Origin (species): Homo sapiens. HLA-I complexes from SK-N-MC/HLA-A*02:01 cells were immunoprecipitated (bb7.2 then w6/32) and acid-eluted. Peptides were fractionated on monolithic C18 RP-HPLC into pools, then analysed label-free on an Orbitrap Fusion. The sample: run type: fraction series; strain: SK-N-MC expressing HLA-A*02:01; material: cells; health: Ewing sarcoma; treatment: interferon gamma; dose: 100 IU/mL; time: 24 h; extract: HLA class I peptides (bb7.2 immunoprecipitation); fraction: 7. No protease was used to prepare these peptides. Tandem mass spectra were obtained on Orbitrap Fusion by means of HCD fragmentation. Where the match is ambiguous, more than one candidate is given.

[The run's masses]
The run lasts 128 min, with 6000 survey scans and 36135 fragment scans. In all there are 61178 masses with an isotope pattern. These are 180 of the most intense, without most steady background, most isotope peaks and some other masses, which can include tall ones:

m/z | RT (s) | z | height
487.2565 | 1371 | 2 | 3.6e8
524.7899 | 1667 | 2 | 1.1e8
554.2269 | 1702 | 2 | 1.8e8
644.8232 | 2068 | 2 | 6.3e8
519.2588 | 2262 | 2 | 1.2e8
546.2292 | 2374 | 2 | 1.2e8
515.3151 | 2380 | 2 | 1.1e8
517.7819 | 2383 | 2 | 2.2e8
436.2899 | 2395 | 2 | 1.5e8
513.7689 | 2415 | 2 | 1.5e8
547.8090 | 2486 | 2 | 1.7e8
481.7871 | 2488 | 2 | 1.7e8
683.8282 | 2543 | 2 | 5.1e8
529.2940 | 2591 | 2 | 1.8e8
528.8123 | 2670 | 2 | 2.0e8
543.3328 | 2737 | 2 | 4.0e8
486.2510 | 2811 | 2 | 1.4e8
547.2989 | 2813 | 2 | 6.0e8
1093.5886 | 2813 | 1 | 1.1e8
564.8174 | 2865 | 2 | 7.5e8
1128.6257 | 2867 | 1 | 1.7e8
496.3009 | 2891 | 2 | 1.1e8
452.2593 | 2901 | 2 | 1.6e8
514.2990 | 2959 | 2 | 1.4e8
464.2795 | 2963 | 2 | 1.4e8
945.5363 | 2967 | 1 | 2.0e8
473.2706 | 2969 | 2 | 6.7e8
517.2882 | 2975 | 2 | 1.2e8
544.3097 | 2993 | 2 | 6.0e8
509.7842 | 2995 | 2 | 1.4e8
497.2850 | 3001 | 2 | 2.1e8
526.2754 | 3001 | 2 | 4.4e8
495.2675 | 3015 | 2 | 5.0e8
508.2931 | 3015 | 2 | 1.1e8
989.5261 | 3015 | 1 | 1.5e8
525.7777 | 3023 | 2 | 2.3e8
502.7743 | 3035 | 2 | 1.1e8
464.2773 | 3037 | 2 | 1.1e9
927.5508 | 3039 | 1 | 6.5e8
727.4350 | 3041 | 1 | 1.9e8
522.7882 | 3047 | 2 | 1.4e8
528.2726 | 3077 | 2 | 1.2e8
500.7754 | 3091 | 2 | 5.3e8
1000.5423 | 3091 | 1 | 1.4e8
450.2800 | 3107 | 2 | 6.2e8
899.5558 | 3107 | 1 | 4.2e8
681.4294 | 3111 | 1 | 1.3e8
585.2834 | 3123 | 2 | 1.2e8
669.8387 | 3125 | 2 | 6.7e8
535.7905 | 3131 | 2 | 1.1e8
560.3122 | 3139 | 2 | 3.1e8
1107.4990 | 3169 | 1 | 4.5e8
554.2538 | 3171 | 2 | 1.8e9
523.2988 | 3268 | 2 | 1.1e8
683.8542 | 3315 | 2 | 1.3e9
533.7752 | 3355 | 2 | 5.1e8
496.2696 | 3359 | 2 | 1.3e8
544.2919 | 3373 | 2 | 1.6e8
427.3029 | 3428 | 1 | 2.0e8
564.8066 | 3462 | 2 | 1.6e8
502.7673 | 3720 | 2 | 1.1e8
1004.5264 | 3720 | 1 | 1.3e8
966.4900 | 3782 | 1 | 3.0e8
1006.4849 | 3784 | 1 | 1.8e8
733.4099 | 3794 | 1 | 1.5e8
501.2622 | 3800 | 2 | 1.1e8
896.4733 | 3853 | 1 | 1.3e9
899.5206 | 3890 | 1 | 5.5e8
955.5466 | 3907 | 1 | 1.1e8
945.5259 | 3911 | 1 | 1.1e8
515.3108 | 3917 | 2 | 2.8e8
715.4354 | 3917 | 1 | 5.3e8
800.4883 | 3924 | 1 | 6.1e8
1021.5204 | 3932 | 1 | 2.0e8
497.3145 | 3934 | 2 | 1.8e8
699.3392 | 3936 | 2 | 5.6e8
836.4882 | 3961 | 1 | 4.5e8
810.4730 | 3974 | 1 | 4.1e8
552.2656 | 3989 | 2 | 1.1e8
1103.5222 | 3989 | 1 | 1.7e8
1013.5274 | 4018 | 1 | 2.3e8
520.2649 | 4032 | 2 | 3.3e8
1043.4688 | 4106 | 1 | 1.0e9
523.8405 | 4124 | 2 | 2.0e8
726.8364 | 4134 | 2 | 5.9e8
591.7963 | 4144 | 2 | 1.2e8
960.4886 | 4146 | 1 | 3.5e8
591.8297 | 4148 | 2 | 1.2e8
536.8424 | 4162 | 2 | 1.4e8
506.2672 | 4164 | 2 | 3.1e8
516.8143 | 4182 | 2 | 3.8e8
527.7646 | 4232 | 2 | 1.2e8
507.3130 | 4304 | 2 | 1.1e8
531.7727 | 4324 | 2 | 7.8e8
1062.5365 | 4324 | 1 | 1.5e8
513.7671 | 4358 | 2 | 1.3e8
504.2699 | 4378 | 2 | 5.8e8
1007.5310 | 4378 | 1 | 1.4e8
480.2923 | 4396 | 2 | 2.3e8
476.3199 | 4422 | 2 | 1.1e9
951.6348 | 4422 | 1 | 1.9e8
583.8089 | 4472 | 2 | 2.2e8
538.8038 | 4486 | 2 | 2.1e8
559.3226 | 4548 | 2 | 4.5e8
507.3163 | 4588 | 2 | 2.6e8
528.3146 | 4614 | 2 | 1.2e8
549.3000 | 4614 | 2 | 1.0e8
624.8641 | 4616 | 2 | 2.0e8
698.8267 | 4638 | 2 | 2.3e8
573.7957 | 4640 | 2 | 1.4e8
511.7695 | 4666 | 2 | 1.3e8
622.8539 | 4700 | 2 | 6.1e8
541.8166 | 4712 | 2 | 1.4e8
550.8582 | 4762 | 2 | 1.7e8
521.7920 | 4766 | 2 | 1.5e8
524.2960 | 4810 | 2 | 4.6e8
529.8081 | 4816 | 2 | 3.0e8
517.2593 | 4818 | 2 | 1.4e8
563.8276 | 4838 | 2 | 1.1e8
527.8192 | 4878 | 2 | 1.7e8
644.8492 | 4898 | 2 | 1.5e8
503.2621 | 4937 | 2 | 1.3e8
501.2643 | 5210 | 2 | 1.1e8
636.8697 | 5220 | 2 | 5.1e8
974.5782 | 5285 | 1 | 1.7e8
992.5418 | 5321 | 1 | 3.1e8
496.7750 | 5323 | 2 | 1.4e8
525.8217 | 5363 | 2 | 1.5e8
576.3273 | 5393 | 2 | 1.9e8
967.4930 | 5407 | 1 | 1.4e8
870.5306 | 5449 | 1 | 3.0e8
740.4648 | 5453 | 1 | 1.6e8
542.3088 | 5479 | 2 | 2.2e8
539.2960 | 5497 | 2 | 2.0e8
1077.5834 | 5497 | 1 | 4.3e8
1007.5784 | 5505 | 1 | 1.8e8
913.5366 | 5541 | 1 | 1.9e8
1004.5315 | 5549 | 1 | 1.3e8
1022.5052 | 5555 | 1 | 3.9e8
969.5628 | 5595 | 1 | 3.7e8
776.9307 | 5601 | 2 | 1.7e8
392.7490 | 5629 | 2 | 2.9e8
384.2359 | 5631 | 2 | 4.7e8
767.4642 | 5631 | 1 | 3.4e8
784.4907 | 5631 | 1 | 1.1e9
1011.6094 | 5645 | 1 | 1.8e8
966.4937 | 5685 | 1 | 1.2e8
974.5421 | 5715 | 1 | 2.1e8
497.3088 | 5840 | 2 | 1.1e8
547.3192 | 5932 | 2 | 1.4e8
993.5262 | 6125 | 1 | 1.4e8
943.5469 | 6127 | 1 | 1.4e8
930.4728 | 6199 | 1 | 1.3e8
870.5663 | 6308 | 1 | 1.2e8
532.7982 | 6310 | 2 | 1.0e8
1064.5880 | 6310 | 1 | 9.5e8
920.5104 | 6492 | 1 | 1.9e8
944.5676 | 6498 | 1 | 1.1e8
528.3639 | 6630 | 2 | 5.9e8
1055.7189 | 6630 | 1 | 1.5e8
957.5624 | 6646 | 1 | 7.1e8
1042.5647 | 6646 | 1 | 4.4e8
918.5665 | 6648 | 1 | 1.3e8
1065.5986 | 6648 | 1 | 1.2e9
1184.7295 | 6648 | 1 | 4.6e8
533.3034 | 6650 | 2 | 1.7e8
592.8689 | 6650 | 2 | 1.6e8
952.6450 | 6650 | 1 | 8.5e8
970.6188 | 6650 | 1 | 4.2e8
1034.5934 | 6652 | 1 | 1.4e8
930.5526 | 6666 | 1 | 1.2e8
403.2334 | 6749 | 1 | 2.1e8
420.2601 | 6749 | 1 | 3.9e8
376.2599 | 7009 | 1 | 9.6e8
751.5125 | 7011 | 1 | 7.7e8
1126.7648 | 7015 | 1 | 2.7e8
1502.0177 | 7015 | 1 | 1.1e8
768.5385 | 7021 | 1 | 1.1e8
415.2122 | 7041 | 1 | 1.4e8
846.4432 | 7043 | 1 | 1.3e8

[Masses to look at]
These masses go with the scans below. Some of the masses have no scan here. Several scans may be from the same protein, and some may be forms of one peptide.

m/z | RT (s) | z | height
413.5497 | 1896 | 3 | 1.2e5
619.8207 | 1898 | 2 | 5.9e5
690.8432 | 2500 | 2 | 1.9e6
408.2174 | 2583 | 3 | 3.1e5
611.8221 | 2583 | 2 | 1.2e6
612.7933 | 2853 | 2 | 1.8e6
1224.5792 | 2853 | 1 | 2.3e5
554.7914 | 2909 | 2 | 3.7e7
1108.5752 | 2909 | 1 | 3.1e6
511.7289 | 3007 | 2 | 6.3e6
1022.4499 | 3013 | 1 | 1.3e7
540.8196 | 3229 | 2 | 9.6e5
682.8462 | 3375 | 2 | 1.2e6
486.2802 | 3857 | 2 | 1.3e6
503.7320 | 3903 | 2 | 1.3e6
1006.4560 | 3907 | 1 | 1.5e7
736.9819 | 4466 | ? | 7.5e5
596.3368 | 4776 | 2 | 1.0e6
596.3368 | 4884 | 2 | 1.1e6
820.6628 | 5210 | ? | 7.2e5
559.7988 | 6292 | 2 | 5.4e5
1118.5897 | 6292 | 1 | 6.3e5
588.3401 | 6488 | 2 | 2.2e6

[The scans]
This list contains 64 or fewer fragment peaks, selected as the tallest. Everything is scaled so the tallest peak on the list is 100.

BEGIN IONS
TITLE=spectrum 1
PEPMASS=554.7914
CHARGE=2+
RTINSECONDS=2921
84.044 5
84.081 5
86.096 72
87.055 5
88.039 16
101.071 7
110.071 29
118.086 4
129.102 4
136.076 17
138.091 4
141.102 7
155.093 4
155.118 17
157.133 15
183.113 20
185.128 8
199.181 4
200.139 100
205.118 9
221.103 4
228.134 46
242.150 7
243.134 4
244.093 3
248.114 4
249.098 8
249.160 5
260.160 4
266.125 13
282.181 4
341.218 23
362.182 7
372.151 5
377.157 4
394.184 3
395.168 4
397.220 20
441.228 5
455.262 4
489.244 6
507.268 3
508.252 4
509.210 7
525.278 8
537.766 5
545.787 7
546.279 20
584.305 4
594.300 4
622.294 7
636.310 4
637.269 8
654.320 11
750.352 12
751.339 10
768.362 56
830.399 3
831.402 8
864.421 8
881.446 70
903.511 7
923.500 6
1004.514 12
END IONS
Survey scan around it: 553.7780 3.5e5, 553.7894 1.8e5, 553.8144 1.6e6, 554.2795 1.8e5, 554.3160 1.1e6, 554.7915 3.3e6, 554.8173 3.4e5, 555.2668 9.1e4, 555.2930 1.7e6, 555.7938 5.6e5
Assigned peaks: [(260.160, "y_2"), (397.220, "y_3"), (525.278, "y_4"), (654.320, "y_5"), (768.362, "y_6"), (881.446, "y_7"), (441.228, "y_7²⁺"), (228.134, "b_2"), (341.218, "b_3"), (455.262, "b_4"), (584.305, "b_5"), (489.244, "b_8²⁺"), (242.150, "y_2-H2O"), (243.134, "y_2-NH3"), (507.268, "y_4-H2O"), (508.252, "y_4-NH3"), (636.310, "y_5-H2O"), (750.352, "y_6-H2O"), (751.339, "y_6-NH3"), (864.421, "y_7-NH3"), (87.055, "a_1"), (200.139, "a_2"), (545.787, "precursor-H2O²⁺"), (546.279, "precursor-NH3²⁺"), (244.093, "internal-NE"), (266.125, "internal-QH"), (372.151, "internal-NEQ"), (377.157, "internal-EQH-H2O"), (394.184, "internal-QHQ"), (395.168, "internal-EQH"), (509.210, "internal-NEQH"), (84.044, "imm(E-H2O)"), (86.096, "imm(L/I)"), (101.071, "imm(Q)"), (110.071, "imm(H)")]
Proposed peptide: NLLNEQHQI
Confidence in the match: near certain
From: YY1-associated protein 1 (YY1AP1, Q9H869)

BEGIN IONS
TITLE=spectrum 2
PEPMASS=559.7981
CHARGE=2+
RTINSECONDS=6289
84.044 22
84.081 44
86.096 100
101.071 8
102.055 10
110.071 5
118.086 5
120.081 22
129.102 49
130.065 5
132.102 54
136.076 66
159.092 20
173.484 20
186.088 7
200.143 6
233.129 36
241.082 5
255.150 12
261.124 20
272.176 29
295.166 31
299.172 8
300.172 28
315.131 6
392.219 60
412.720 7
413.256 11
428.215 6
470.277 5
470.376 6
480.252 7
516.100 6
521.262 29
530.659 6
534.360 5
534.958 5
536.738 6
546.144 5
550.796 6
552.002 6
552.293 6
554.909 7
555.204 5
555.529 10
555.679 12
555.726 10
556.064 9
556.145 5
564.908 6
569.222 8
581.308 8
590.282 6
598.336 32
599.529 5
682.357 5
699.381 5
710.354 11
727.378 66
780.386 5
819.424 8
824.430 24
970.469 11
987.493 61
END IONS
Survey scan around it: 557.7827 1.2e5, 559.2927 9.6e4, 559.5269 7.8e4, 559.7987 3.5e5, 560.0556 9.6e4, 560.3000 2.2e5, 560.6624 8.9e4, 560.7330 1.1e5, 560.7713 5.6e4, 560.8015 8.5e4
Assigned peaks: [(132.102, "y_1"), (295.166, "y_2"), (392.219, "y_3"), (521.262, "y_4"), (819.424, "y_7"), (300.172, "b_2"), (413.256, "b_3"), (470.277, "b_4"), (598.336, "b_5"), (727.378, "b_6"), (824.430, "b_7"), (987.493, "b_8"), (581.308, "b_5-NH3"), (710.354, "b_6-NH3"), (970.469, "b_8-NH3"), (272.176, "a_2"), (699.381, "a_6"), (550.796, "precursor-H2O²⁺"), (186.088, "internal-GQ"), (233.129, "internal-PY-CO"), (261.124, "internal-PY"), (299.172, "internal-LGQ"), (315.131, "internal-GQE"), (428.215, "internal-LGQE"), (84.044, "imm(E-H2O)"), (86.096, "imm(L/I)"), (101.071, "imm(Q)"), (102.055, "imm(E)"), (136.076, "imm(Y)"), (159.092, "imm(W)")]
Proposed peptide: WLLGQEPYL
Confidence in the match: near certain
From: Spectrin beta chain, non-erythrocytic 1 (SPTBN1, Q01082)

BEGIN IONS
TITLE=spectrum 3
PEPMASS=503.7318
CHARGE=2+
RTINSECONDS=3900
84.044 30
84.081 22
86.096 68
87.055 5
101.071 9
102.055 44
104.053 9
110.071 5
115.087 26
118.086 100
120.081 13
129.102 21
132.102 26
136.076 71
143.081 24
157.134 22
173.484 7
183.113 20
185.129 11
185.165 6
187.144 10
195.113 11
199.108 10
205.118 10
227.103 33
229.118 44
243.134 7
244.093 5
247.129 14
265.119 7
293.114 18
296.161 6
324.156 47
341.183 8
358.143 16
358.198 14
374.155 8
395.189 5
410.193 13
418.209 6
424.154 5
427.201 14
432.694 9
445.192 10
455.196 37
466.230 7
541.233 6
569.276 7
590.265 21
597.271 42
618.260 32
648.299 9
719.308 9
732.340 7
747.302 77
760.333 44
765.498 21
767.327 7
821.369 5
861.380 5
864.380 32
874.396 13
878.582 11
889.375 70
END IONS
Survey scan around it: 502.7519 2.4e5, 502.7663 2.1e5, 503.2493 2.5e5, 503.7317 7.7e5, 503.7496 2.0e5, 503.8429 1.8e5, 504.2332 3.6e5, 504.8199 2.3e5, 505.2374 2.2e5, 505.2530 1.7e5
Assigned peaks: [(118.086, "y_1"), (247.129, "y_2"), (410.193, "y_3"), (541.233, "y_4"), (767.327, "y_6"), (864.380, "y_7"), (143.081, "b_2"), (466.230, "b_5"), (597.271, "b_6"), (760.333, "b_7"), (889.375, "b_8"), (229.118, "y_2-H2O"), (115.087, "a_2"), (569.276, "a_6"), (732.340, "a_7"), (861.380, "a_8"), (324.156, "internal-PPE"), (358.143, "internal-PEM"), (424.154, "internal-EMY"), (455.196, "internal-PPEM"), (618.260, "internal-PPEMY"), (747.302, "internal-PPEMYE"), (84.044, "imm(E-H2O)"), (102.055, "imm(E)"), (104.053, "imm(M)"), (136.076, "imm(Y)")]
Proposed peptide: AAPPEMYEV
Confidence in the match: near certain
From: Rho guanine nucleotide exchange factor 2 (ARHGEF2, Q92974)
Looks chimeric with: AIYGNEPEI [z=2] - y_1 132.102, b_2 185.129, y_3 358.198, b_6 648.299, y_7 821.369, b_8 874.396

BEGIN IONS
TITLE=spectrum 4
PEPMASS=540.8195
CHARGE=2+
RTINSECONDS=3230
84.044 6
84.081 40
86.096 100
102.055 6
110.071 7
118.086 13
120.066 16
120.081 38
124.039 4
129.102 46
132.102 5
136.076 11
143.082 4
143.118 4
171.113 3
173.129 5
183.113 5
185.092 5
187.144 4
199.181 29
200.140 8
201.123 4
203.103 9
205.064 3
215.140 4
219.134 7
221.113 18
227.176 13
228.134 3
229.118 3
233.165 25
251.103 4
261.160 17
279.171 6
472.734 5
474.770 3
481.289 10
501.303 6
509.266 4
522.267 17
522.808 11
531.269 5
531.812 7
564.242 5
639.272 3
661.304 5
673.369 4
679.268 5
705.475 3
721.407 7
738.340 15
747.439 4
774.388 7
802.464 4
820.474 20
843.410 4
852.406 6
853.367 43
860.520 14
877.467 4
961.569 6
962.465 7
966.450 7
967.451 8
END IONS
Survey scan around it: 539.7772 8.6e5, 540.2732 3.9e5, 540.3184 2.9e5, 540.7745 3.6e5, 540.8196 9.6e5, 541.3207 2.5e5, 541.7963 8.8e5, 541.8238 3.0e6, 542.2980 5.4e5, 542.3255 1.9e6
Assigned peaks: [(120.066, "y_1"), (221.113, "y_2"), (721.407, "y_7"), (820.474, "y_8"), (261.160, "b_2"), (747.439, "b_7"), (860.520, "b_8"), (961.569, "b_9"), (481.289, "b_9²⁺"), (102.055, "y_1-H2O"), (203.103, "y_2-H2O"), (802.464, "y_8-H2O"), (233.165, "a_2"), (531.812, "precursor-H2O²⁺"), (187.144, "internal-TI-CO"), (215.140, "internal-TI"), (84.081, "imm(K-NH3)"), (86.096, "imm(L/I)"), (120.081, "imm(F)")]
Proposed peptide: FLVKTGTITT
Confidence in the match: near certain
From: Elongation factor 2 (EEF2, P13639)

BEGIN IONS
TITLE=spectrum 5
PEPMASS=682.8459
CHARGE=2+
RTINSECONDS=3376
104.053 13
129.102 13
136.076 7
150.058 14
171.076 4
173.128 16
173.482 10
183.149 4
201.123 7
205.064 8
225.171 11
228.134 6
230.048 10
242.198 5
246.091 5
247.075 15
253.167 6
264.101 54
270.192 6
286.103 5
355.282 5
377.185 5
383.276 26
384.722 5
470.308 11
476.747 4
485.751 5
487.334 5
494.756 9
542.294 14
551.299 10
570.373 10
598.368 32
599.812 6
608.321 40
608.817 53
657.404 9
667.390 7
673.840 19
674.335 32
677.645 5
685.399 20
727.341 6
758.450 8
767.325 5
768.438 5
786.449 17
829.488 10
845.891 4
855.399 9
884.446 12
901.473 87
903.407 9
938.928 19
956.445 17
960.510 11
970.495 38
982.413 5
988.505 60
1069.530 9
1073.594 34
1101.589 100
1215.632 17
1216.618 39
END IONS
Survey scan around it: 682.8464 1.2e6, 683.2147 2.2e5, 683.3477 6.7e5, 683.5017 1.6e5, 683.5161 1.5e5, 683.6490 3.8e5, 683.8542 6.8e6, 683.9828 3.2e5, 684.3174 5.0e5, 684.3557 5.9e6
Assigned peaks: [(150.058, "y_1"), (264.101, "y_2"), (377.185, "y_3"), (767.325, "y_7"), (982.413, "y_9"), (270.192, "b_2"), (383.276, "b_3"), (470.308, "b_4"), (598.368, "b_5"), (685.399, "b_6"), (786.449, "b_7"), (901.473, "b_8"), (988.505, "b_9"), (494.756, "b_9²⁺"), (1101.589, "b_10"), (551.299, "b_10²⁺"), (1215.632, "b_11"), (608.321, "b_11²⁺"), (246.091, "y_2-H2O"), (247.075, "y_2-NH3"), (253.167, "b_2-NH3"), (667.390, "b_6-H2O"), (768.438, "b_7-H2O"), (384.722, "b_7-H2O²⁺"), (884.446, "b_8-NH3"), (970.495, "b_9-H2O"), (485.751, "b_9-H2O²⁺"), (542.294, "b_10-H2O²⁺"), (599.812, "b_11-NH3²⁺"), (242.198, "a_2"), (355.282, "a_3"), (570.373, "a_5"), (657.404, "a_6"), (758.450, "a_7"), (960.510, "a_9"), (1073.594, "a_10"), (673.840, "precursor-H2O²⁺"), (674.335, "precursor-NH3²⁺"), (173.128, "internal-LS-CO"), (201.123, "internal-LS"), (228.134, "internal-LN"), (104.053, "imm(M)")]
Proposed peptide: RILSQSTDSLNM
Confidence in the match: near certain
From: Rho guanine nucleotide exchange factor 2 (ARHGEF2, Q92974)

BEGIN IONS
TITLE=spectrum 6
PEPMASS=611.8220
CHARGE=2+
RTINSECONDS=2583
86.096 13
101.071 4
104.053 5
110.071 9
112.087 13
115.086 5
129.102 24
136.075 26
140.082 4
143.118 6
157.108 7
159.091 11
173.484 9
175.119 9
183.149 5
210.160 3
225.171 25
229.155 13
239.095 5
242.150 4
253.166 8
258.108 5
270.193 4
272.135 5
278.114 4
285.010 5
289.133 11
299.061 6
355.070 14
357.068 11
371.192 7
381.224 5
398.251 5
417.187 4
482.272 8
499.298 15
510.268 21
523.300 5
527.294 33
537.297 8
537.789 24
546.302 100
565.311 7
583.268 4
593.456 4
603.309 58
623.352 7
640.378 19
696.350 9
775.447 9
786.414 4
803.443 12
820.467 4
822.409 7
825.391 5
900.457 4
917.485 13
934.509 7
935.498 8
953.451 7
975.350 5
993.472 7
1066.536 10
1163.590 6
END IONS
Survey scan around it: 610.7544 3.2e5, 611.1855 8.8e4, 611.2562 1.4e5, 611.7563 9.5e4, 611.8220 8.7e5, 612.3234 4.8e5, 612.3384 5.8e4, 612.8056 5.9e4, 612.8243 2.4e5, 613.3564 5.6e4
Assigned peaks: [(583.268, "y_4"), (696.350, "y_5"), (825.391, "y_6"), (953.451, "y_7"), (1066.536, "y_8"), (270.193, "b_2"), (398.251, "b_3"), (527.294, "b_4"), (640.378, "b_5"), (803.443, "b_6"), (917.485, "b_7"), (537.297, "b_8²⁺"), (289.133, "y_2-NH3"), (253.166, "b_2-NH3"), (381.224, "b_3-NH3"), (510.268, "b_4-NH3"), (623.352, "b_5-NH3"), (786.414, "b_6-NH3"), (900.457, "b_7-NH3"), (499.298, "a_4"), (775.447, "a_6"), (603.309, "precursor-NH3²⁺"), (242.150, "internal-LQ"), (258.108, "internal-QE"), (278.114, "internal-YN"), (371.192, "internal-LQE"), (86.096, "imm(L/I)"), (101.071, "imm(Q)"), (104.053, "imm(M)"), (112.087, "imm(R-NH3)"), (136.075, "imm(Y)")]
Proposed peptide: RLQEIYNRM
Confidence in the match: near certain
From: Rho guanine nucleotide exchange factor 2 (ARHGEF2, Q92974)

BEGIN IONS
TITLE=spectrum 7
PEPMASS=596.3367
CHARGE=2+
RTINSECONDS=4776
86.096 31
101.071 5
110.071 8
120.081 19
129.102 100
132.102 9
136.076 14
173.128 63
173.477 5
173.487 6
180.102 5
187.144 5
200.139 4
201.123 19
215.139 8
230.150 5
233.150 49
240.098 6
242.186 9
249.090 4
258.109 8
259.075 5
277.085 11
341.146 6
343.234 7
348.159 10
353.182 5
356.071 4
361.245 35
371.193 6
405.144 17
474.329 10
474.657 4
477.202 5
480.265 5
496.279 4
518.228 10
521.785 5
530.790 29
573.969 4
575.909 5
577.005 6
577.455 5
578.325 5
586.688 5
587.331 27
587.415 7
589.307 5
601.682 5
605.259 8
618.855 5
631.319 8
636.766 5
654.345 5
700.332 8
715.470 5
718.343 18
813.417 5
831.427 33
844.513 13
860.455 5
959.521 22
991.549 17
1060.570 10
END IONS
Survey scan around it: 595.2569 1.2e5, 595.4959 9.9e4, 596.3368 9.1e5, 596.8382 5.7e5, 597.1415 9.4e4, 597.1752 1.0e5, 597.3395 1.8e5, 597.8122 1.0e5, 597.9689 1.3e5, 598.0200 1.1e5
Assigned peaks: [(132.102, "y_1"), (233.150, "y_2"), (361.245, "y_3"), (474.329, "y_4"), (587.415, "y_5"), (715.470, "y_6"), (844.513, "y_7"), (991.549, "y_8"), (496.279, "y_8²⁺"), (201.123, "b_2"), (348.159, "b_3"), (477.202, "b_4"), (605.259, "b_5"), (718.343, "b_6"), (831.427, "b_7"), (959.521, "b_8"), (480.265, "b_8²⁺"), (1060.570, "b_9"), (530.790, "b_9²⁺"), (215.139, "y_2-H2O"), (343.234, "y_3-H2O"), (654.345, "b_6-CH4SO"), (700.332, "b_6-H2O"), (813.417, "b_7-H2O"), (521.785, "b_9-H2O²⁺"), (173.128, "a_2"), (587.331, "precursor-H2O²⁺"), (230.150, "internal-KT"), (240.098, "internal-EQ-H2O"), (242.186, "internal-LK"), (249.090, "internal-M[+15.9949]E-CO"), (258.109, "internal-EQ"), (259.075, "internal-M[+15.9949]E-H2O"), (277.085, "internal-M[+15.9949]E"), (353.182, "internal-EQL-H2O"), (371.193, "internal-EQL"), (405.144, "internal-M[+15.9949]EQ"), (518.228, "internal-LM[+15.9949]EQ"), (86.096, "imm(L/I)"), (101.071, "imm(Q)")]
Proposed peptide: SLM[+15.9949]EQLLKTL
Confidence in the match: near certain
From: Nucleoporin NUP188 (NUP188, Q5SRE5)

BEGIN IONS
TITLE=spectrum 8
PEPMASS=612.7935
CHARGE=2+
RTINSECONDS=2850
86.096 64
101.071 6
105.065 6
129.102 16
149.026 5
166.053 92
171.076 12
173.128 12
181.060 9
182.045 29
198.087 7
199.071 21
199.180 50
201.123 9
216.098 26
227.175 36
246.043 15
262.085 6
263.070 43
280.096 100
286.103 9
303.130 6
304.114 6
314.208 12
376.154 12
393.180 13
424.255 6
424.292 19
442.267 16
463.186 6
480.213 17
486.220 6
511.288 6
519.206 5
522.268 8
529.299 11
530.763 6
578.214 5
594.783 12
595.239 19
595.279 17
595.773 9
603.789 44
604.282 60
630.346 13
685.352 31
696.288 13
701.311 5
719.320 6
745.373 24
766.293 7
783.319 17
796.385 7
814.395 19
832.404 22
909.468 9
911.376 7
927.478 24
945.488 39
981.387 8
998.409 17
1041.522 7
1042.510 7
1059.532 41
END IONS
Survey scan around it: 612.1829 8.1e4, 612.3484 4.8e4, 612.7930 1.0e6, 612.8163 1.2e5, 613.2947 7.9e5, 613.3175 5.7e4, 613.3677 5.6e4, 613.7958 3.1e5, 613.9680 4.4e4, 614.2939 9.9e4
Assigned peaks: [(166.053, "y_1"), (280.096, "y_2"), (393.180, "y_3"), (480.213, "y_4"), (595.239, "y_5"), (696.288, "y_6"), (783.319, "y_7"), (911.376, "y_8"), (998.409, "y_9"), (227.175, "b_2"), (314.208, "b_3"), (442.267, "b_4"), (529.299, "b_5"), (630.346, "b_6"), (745.373, "b_7"), (832.404, "b_8"), (945.488, "b_9"), (1059.532, "b_10"), (216.098, "y_2-CH4SO"), (262.085, "y_2-H2O"), (263.070, "y_2-NH3"), (376.154, "y_3-NH3"), (463.186, "y_4-NH3"), (578.214, "y_5-NH3"), (719.320, "y_7-CH4SO"), (766.293, "y_7-NH3"), (981.387, "y_9-NH3"), (424.255, "b_4-H2O"), (511.288, "b_5-H2O"), (814.395, "b_8-H2O"), (927.478, "b_9-H2O"), (1041.522, "b_10-H2O"), (1042.510, "b_10-NH3"), (199.180, "a_2"), (603.789, "precursor-H2O²⁺"), (604.282, "precursor-NH3²⁺"), (173.128, "internal-LS-CO"), (201.123, "internal-LS"), (286.103, "internal-STD-H2O"), (303.130, "internal-SQS"), (304.114, "internal-STD"), (86.096, "imm(L/I)"), (101.071, "imm(Q)")]
Proposed peptide: ILSQSTDSLNM[+15.9949]
Confidence in the match: near certain
From: Rho guanine nucleotide exchange factor 2 (ARHGEF2, Q92974)

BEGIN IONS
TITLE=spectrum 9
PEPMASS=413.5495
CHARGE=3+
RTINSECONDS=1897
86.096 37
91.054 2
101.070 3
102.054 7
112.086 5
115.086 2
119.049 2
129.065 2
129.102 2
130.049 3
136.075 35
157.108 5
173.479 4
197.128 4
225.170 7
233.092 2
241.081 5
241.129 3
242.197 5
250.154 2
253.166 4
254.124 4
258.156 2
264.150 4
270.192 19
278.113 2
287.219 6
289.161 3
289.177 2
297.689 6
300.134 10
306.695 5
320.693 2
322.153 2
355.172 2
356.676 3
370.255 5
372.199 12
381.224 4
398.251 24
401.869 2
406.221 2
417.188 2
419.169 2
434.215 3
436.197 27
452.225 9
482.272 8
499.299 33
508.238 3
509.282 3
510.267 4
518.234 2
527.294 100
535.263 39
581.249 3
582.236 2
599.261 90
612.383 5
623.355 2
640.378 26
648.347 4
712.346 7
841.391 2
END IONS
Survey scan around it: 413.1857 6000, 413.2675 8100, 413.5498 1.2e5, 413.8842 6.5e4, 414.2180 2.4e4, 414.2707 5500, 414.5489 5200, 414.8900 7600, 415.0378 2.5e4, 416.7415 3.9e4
Against scan 6, this peptide measures about 16.00 Da heavier. Recurring here: that scan's b_2, b_3, b_4 and b_5. Moved by the same mass: that scan's y_4 to 599.261, y_5 to 712.346, y_6 to 841.391.
Assigned peaks: [(322.153, "y_2"), (436.197, "y_3"), (599.261, "y_4"), (300.134, "y_4²⁺"), (712.346, "y_5"), (356.676, "y_5²⁺"), (841.391, "y_6"), (270.192, "b_2"), (398.251, "b_3"), (527.294, "b_4"), (264.150, "b_4²⁺"), (640.378, "b_5"), (320.693, "b_5²⁺"), (258.156, "y_2-CH4SO"), (372.199, "y_3-CH4SO"), (419.169, "y_3-NH3"), (535.263, "y_4-CH4SO"), (581.249, "y_4-H2O"), (582.236, "y_4-NH3"), (648.347, "y_5-CH4SO"), (253.166, "b_2-NH3"), (381.224, "b_3-NH3"), (509.282, "b_4-H2O"), (510.267, "b_4-NH3"), (623.355, "b_5-NH3"), (242.197, "a_2"), (370.255, "a_3"), (499.299, "a_4"), (612.383, "a_5"), (278.113, "internal-YN"), (434.215, "internal-YNR"), (86.096, "imm(L/I)"), (101.070, "imm(Q)"), (102.054, "imm(E)"), (112.086, "imm(R-NH3)"), (136.075, "imm(Y)")]
Proposed peptide: RLQEIYNRM[+15.9949]
Confidence in the match: near certain
From: Rho guanine nucleotide exchange factor 2 (ARHGEF2, Q92974)

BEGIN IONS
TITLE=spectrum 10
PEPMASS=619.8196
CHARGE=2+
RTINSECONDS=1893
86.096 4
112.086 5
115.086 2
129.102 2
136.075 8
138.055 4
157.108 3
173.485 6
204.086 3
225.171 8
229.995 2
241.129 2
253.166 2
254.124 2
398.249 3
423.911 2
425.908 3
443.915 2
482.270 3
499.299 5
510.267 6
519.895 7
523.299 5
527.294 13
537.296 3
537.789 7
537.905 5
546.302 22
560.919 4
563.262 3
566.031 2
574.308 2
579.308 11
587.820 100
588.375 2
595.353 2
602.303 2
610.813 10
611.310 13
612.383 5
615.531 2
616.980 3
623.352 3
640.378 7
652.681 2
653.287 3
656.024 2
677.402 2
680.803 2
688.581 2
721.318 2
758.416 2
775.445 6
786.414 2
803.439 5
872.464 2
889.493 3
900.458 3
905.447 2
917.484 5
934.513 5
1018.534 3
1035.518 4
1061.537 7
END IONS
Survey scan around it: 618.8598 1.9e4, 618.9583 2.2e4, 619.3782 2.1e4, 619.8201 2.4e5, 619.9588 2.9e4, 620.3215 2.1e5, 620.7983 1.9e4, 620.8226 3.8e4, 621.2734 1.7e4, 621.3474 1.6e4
The same neutral mass as scan 9, in a different charge state and at about the same time. The peaks in common include that scan's b_3, b_4 and b_5.
Assigned peaks: [(398.249, "b_3"), (527.294, "b_4"), (640.378, "b_5"), (803.439, "b_6"), (917.484, "b_7"), (537.296, "b_8²⁺"), (905.447, "y_7-CH4SO"), (1018.534, "y_8-CH4SO"), (253.166, "b_2-NH3"), (510.267, "b_4-NH3"), (623.352, "b_5-NH3"), (786.414, "b_6-NH3"), (900.458, "b_7-NH3"), (499.299, "a_4"), (612.383, "a_5"), (775.445, "a_6"), (889.493, "a_7"), (587.820, "precursor-CH4SO²⁺"), (610.813, "precursor-H2O²⁺"), (611.310, "precursor-NH3²⁺"), (86.096, "imm(L/I)"), (112.086, "imm(R-NH3)"), (136.075, "imm(Y)")]
Proposed peptide: RLQEIYNRM[+15.9949]
Confidence in the match: near certain
From: Rho guanine nucleotide exchange factor 2 (ARHGEF2, Q92974)

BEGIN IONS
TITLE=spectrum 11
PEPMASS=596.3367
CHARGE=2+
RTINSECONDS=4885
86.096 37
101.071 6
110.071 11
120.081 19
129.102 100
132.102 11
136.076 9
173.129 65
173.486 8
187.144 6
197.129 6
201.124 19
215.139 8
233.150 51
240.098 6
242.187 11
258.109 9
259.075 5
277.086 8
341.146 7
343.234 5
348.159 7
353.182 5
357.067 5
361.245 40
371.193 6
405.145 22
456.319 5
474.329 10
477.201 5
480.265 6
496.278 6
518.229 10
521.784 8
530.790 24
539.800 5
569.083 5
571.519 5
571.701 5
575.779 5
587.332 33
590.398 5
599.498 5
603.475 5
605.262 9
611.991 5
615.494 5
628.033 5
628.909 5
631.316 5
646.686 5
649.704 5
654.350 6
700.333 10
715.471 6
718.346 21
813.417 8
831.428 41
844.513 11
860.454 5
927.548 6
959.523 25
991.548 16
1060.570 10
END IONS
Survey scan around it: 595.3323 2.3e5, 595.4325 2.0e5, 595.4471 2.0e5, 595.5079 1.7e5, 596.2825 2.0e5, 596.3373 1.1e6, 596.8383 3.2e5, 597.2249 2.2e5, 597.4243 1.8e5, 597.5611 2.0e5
Same precursor as scan 7, but 2 min later. Shared peaks include that scan's y_1, y_2, y_3, y_4, y_6, y_7, y_8 and y_8²⁺.
Assigned peaks: [(132.102, "y_1"), (233.150, "y_2"), (361.245, "y_3"), (474.329, "y_4"), (715.471, "y_6"), (844.513, "y_7"), (991.548, "y_8"), (496.278, "y_8²⁺"), (201.124, "b_2"), (348.159, "b_3"), (477.201, "b_4"), (605.262, "b_5"), (718.346, "b_6"), (831.428, "b_7"), (959.523, "b_8"), (480.265, "b_8²⁺"), (1060.570, "b_9"), (530.790, "b_9²⁺"), (215.139, "y_2-H2O"), (343.234, "y_3-H2O"), (456.319, "y_4-H2O"), (927.548, "y_8-CH4SO"), (654.350, "b_6-CH4SO"), (700.333, "b_6-H2O"), (813.417, "b_7-H2O"), (521.784, "b_9-H2O²⁺"), (173.129, "a_2"), (587.332, "precursor-H2O²⁺"), (240.098, "internal-EQ-H2O"), (242.187, "internal-LK"), (258.109, "internal-EQ"), (259.075, "internal-M[+15.9949]E-H2O"), (277.086, "internal-M[+15.9949]E"), (353.182, "internal-EQL-H2O"), (371.193, "internal-EQL"), (405.145, "internal-M[+15.9949]EQ"), (518.229, "internal-LM[+15.9949]EQ"), (86.096, "imm(L/I)"), (101.071, "imm(Q)")]
Proposed peptide: SLM[+15.9949]EQLLKTL
Confidence in the match: near certain
From: Nucleoporin NUP188 (NUP188, Q5SRE5)

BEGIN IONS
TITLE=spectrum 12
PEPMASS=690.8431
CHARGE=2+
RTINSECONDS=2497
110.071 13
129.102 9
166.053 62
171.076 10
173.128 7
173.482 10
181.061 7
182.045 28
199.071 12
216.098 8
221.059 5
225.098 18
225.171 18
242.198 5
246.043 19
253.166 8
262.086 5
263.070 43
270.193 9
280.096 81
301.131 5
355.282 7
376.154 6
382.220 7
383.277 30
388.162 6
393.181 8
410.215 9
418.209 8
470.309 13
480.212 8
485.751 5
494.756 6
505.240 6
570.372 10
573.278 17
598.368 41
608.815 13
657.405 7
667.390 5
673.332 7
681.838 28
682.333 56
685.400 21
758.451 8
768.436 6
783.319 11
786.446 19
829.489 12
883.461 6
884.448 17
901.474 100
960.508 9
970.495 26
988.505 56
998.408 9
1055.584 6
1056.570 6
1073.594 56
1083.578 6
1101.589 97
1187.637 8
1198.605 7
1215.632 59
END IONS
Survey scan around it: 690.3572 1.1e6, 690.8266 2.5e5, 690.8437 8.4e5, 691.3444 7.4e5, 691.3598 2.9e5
Compared with scan 5, this peptide measures about 15.99 Da heavier. Recurring here: scan 5's b_5, b_6, b_7, b_8, b_9, b_9²⁺, b_10 and b_11. Moved by the same mass: that scan's y_1 to 166.053, y_2 to 280.096, y_3 to 393.181, y_7 to 783.319, y_9 to 998.408.
Assigned peaks: [(166.053, "y_1"), (280.096, "y_2"), (393.181, "y_3"), (480.212, "y_4"), (783.319, "y_7"), (998.408, "y_9"), (270.193, "b_2"), (383.277, "b_3"), (470.309, "b_4"), (598.368, "b_5"), (685.400, "b_6"), (786.446, "b_7"), (901.474, "b_8"), (988.505, "b_9"), (494.756, "b_9²⁺"), (1101.589, "b_10"), (1215.632, "b_11"), (216.098, "y_2-CH4SO"), (262.086, "y_2-H2O"), (263.070, "y_2-NH3"), (376.154, "y_3-NH3"), (253.166, "b_2-NH3"), (667.390, "b_6-H2O"), (768.436, "b_7-H2O"), (883.461, "b_8-H2O"), (884.448, "b_8-NH3"), (970.495, "b_9-H2O"), (485.751, "b_9-H2O²⁺"), (1083.578, "b_10-H2O"), (1198.605, "b_11-NH3"), (242.198, "a_2"), (355.282, "a_3"), (570.372, "a_5"), (657.405, "a_6"), (758.451, "a_7"), (960.508, "a_9"), (1073.594, "a_10"), (1187.637, "a_11"), (681.838, "precursor-H2O²⁺"), (682.333, "precursor-NH3²⁺")]
Proposed peptide: RILSQSTDSLNM[+15.9949]
Confidence in the match: near certain
From: Rho guanine nucleotide exchange factor 2 (ARHGEF2, Q92974)

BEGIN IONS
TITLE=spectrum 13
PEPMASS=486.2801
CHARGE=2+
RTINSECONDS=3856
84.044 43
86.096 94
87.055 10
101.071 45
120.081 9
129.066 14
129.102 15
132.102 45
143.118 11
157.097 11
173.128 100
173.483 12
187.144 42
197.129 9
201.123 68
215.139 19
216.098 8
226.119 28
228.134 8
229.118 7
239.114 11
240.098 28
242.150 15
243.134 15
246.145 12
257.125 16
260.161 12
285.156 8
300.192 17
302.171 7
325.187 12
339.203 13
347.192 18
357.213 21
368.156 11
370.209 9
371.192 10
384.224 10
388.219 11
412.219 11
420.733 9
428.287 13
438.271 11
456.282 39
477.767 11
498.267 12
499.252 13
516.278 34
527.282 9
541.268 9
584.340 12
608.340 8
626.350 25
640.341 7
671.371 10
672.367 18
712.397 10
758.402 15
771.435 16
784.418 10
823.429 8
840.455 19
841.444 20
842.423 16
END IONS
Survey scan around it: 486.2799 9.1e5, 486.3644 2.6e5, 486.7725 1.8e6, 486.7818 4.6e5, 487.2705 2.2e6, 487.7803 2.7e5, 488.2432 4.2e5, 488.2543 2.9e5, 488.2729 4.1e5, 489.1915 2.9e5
Assigned peaks: [(132.102, "y_1"), (260.161, "y_2"), (388.219, "y_3"), (516.278, "y_4"), (672.367, "y_6"), (771.435, "y_7"), (201.123, "b_2"), (300.192, "b_3"), (357.213, "b_4"), (456.282, "b_5"), (584.340, "b_6"), (712.397, "b_7"), (840.455, "b_8"), (242.150, "y_2-H2O"), (243.134, "y_2-NH3"), (370.209, "y_3-H2O"), (371.192, "y_3-NH3"), (498.267, "y_4-H2O"), (499.252, "y_4-NH3"), (339.203, "b_4-H2O"), (438.271, "b_5-H2O"), (823.429, "b_8-NH3"), (173.128, "a_2"), (428.287, "a_5"), (477.767, "precursor-NH3²⁺"), (129.102, "internal-VG-CO"), (157.097, "internal-VG"), (228.134, "internal-VQ"), (257.125, "internal-QQ"), (285.156, "internal-GVQ"), (384.224, "internal-VGVQ"), (84.044, "imm(Q-NH3)"), (86.096, "imm(L/I)"), (101.071, "imm(Q)")]
Proposed peptide: SLVGVQQQL
Confidence in the match: near certain
From: Spectrin beta chain, non-erythrocytic 1 (SPTBN1, Q01082)
Looks chimeric with: TLSPQVTNL [z=2] - b_2 215.139, y_2 246.145, b_3 302.171, y_3 347.192, b_5 527.282, b_6 626.350, y_6 671.371, y_7 758.402, b_8 841.444

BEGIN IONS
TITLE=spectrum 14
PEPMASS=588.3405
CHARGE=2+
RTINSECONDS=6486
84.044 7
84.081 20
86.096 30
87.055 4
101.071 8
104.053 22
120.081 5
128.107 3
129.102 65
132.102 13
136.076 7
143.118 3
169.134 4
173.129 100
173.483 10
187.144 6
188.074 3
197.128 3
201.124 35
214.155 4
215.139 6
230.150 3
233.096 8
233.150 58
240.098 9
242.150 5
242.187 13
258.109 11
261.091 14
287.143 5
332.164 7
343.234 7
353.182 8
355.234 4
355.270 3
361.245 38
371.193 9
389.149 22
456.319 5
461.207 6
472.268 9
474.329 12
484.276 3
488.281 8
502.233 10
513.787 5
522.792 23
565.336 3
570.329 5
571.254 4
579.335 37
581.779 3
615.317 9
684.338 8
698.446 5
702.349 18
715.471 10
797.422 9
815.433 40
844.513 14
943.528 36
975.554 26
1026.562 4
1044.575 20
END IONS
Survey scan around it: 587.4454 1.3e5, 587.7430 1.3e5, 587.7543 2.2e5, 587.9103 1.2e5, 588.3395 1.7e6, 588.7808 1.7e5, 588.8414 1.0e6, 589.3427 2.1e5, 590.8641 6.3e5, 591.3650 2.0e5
Against scan 7, this peptide measures about 15.99 Da lighter. Shared peaks include that scan's b_2, y_1, y_2, y_3, y_4, y_6 and y_7. Shifted by that mass: scan 7's b_3 to 332.164, b_4 to 461.207, b_6 to 702.349, b_7 to 815.433, b_8 to 943.528.
Assigned peaks: [(132.102, "y_1"), (233.150, "y_2"), (361.245, "y_3"), (474.329, "y_4"), (715.471, "y_6"), (844.513, "y_7"), (975.554, "y_8"), (488.281, "y_8²⁺"), (201.124, "b_2"), (332.164, "b_3"), (461.207, "b_4"), (702.349, "b_6"), (815.433, "b_7"), (943.528, "b_8"), (472.268, "b_8²⁺"), (1044.575, "b_9"), (522.792, "b_9²⁺"), (215.139, "y_2-H2O"), (343.234, "y_3-H2O"), (456.319, "y_4-H2O"), (698.446, "y_6-NH3"), (571.254, "b_5-H2O"), (684.338, "b_6-H2O"), (797.422, "b_7-H2O"), (1026.562, "b_9-H2O"), (513.787, "b_9-H2O²⁺"), (173.129, "a_2"), (579.335, "precursor-H2O²⁺"), (214.155, "internal-QL-CO"), (230.150, "internal-KT"), (233.096, "internal-ME-CO"), (240.098, "internal-EQ-H2O"), (242.150, "internal-QL"), (242.187, "internal-LK"), (258.109, "internal-EQ"), (261.091, "internal-ME"), (353.182, "internal-EQL-H2O"), (355.234, "internal-QLL"), (355.270, "internal-LLK"), (371.193, "internal-EQL"), (389.149, "internal-MEQ"), (484.276, "internal-EQLL"), (502.233, "internal-LMEQ"), (84.044, "imm(E-H2O)"), (84.081, "imm(K-NH3)"), (86.096, "imm(L/I)"), (101.071, "imm(Q)"), (104.053, "imm(M)")]
Proposed peptide: SLMEQLLKTL
Confidence in the match: near certain
From: Nucleoporin NUP188 (NUP188, Q5SRE5)

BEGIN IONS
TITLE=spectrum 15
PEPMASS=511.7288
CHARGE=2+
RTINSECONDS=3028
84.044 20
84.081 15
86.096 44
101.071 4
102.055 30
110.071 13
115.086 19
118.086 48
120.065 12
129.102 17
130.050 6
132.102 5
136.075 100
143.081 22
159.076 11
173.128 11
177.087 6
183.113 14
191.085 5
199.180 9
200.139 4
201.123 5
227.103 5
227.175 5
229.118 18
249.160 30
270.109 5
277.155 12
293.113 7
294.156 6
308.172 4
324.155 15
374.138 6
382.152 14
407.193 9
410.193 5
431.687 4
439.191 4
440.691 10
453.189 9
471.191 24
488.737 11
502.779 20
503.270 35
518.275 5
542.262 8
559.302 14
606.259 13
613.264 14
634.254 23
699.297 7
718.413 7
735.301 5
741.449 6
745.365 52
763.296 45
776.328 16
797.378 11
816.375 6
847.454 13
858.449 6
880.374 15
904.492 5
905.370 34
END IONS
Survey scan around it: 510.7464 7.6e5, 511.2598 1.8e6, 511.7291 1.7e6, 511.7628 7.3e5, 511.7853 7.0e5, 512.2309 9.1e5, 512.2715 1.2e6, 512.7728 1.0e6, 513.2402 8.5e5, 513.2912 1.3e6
Against scan 3, the neutral mass is about 15.99 Da heavier. Shared peaks include that scan's b_2, y_1 and y_3. Moved by the same mass: scan 3's b_6 to 613.264, b_7 to 776.328, b_8 to 905.370, y_7 to 880.374.
Assigned peaks: [(118.086, "y_1"), (410.193, "y_3"), (880.374, "y_7"), (143.081, "b_2"), (613.264, "b_6"), (776.328, "b_7"), (905.370, "b_8"), (229.118, "y_2-H2O"), (816.375, "y_7-CH4SO"), (115.086, "a_2"), (324.155, "internal-PPE"), (374.138, "internal-PEM[+15.9949]"), (471.191, "internal-PPEM[+15.9949]"), (634.254, "internal-PPEM[+15.9949]Y"), (763.296, "internal-PPEM[+15.9949]YE"), (84.044, "imm(E-H2O)"), (102.055, "imm(E)"), (136.075, "imm(Y)")]
Proposed peptide: AAPPEM[+15.9949]YEV
Confidence in the match: near certain
From: Rho guanine nucleotide exchange factor 2 (ARHGEF2, Q92974)

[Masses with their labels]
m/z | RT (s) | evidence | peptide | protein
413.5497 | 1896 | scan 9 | RLQEIYNRM[+15.9949] | ARHGEF2
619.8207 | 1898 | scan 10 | RLQEIYNRM[+15.9949] | ARHGEF2
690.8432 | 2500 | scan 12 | RILSQSTDSLNM[+15.9949] | ARHGEF2
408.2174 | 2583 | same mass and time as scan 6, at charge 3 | RLQEIYNRM | ARHGEF2
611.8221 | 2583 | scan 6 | RLQEIYNRM | ARHGEF2
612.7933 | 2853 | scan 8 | ILSQSTDSLNM[+15.9949] | ARHGEF2
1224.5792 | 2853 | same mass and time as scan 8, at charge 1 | ILSQSTDSLNM[+15.9949] | ARHGEF2
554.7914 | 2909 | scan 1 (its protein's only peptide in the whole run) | NLLNEQHQI | YY1AP1 (rests on one peptide)
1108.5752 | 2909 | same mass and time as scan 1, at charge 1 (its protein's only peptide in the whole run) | NLLNEQHQI | YY1AP1 (rests on one peptide)
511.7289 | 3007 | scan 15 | AAPPEM[+15.9949]YEV | ARHGEF2
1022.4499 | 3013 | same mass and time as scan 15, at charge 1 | AAPPEM[+15.9949]YEV | ARHGEF2
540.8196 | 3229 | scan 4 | FLVKTGTITT | EEF2
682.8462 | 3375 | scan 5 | RILSQSTDSLNM | ARHGEF2
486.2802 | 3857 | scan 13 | SLVGVQQQL | SPTBN1
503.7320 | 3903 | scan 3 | AAPPEMYEV | ARHGEF2
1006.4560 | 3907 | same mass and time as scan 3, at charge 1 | AAPPEMYEV | ARHGEF2
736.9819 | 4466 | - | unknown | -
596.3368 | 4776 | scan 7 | SLM[+15.9949]EQLLKTL | NUP188
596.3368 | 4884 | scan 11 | SLM[+15.9949]EQLLKTL | NUP188
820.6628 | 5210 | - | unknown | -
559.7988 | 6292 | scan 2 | WLLGQEPYL | SPTBN1
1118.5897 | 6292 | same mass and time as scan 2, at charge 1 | WLLGQEPYL | SPTBN1
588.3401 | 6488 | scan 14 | SLMEQLLKTL | NUP188

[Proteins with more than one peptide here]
- Scans 2 and 13: 2 peptides of Spectrin beta chain, non-erythrocytic 1 (SPTBN1, Q01082). These scans cover residues 333-341 and 2032-2040 of its 2364 residues.
- Scans 3, 5, 6, 8, 9, 10, 12 and 15: 4 peptides of Rho guanine nucleotide exchange factor 2 (ARHGEF2, Q92974). These scans cover residues 169-180, 441-449 and 543-551 of its 986 residues.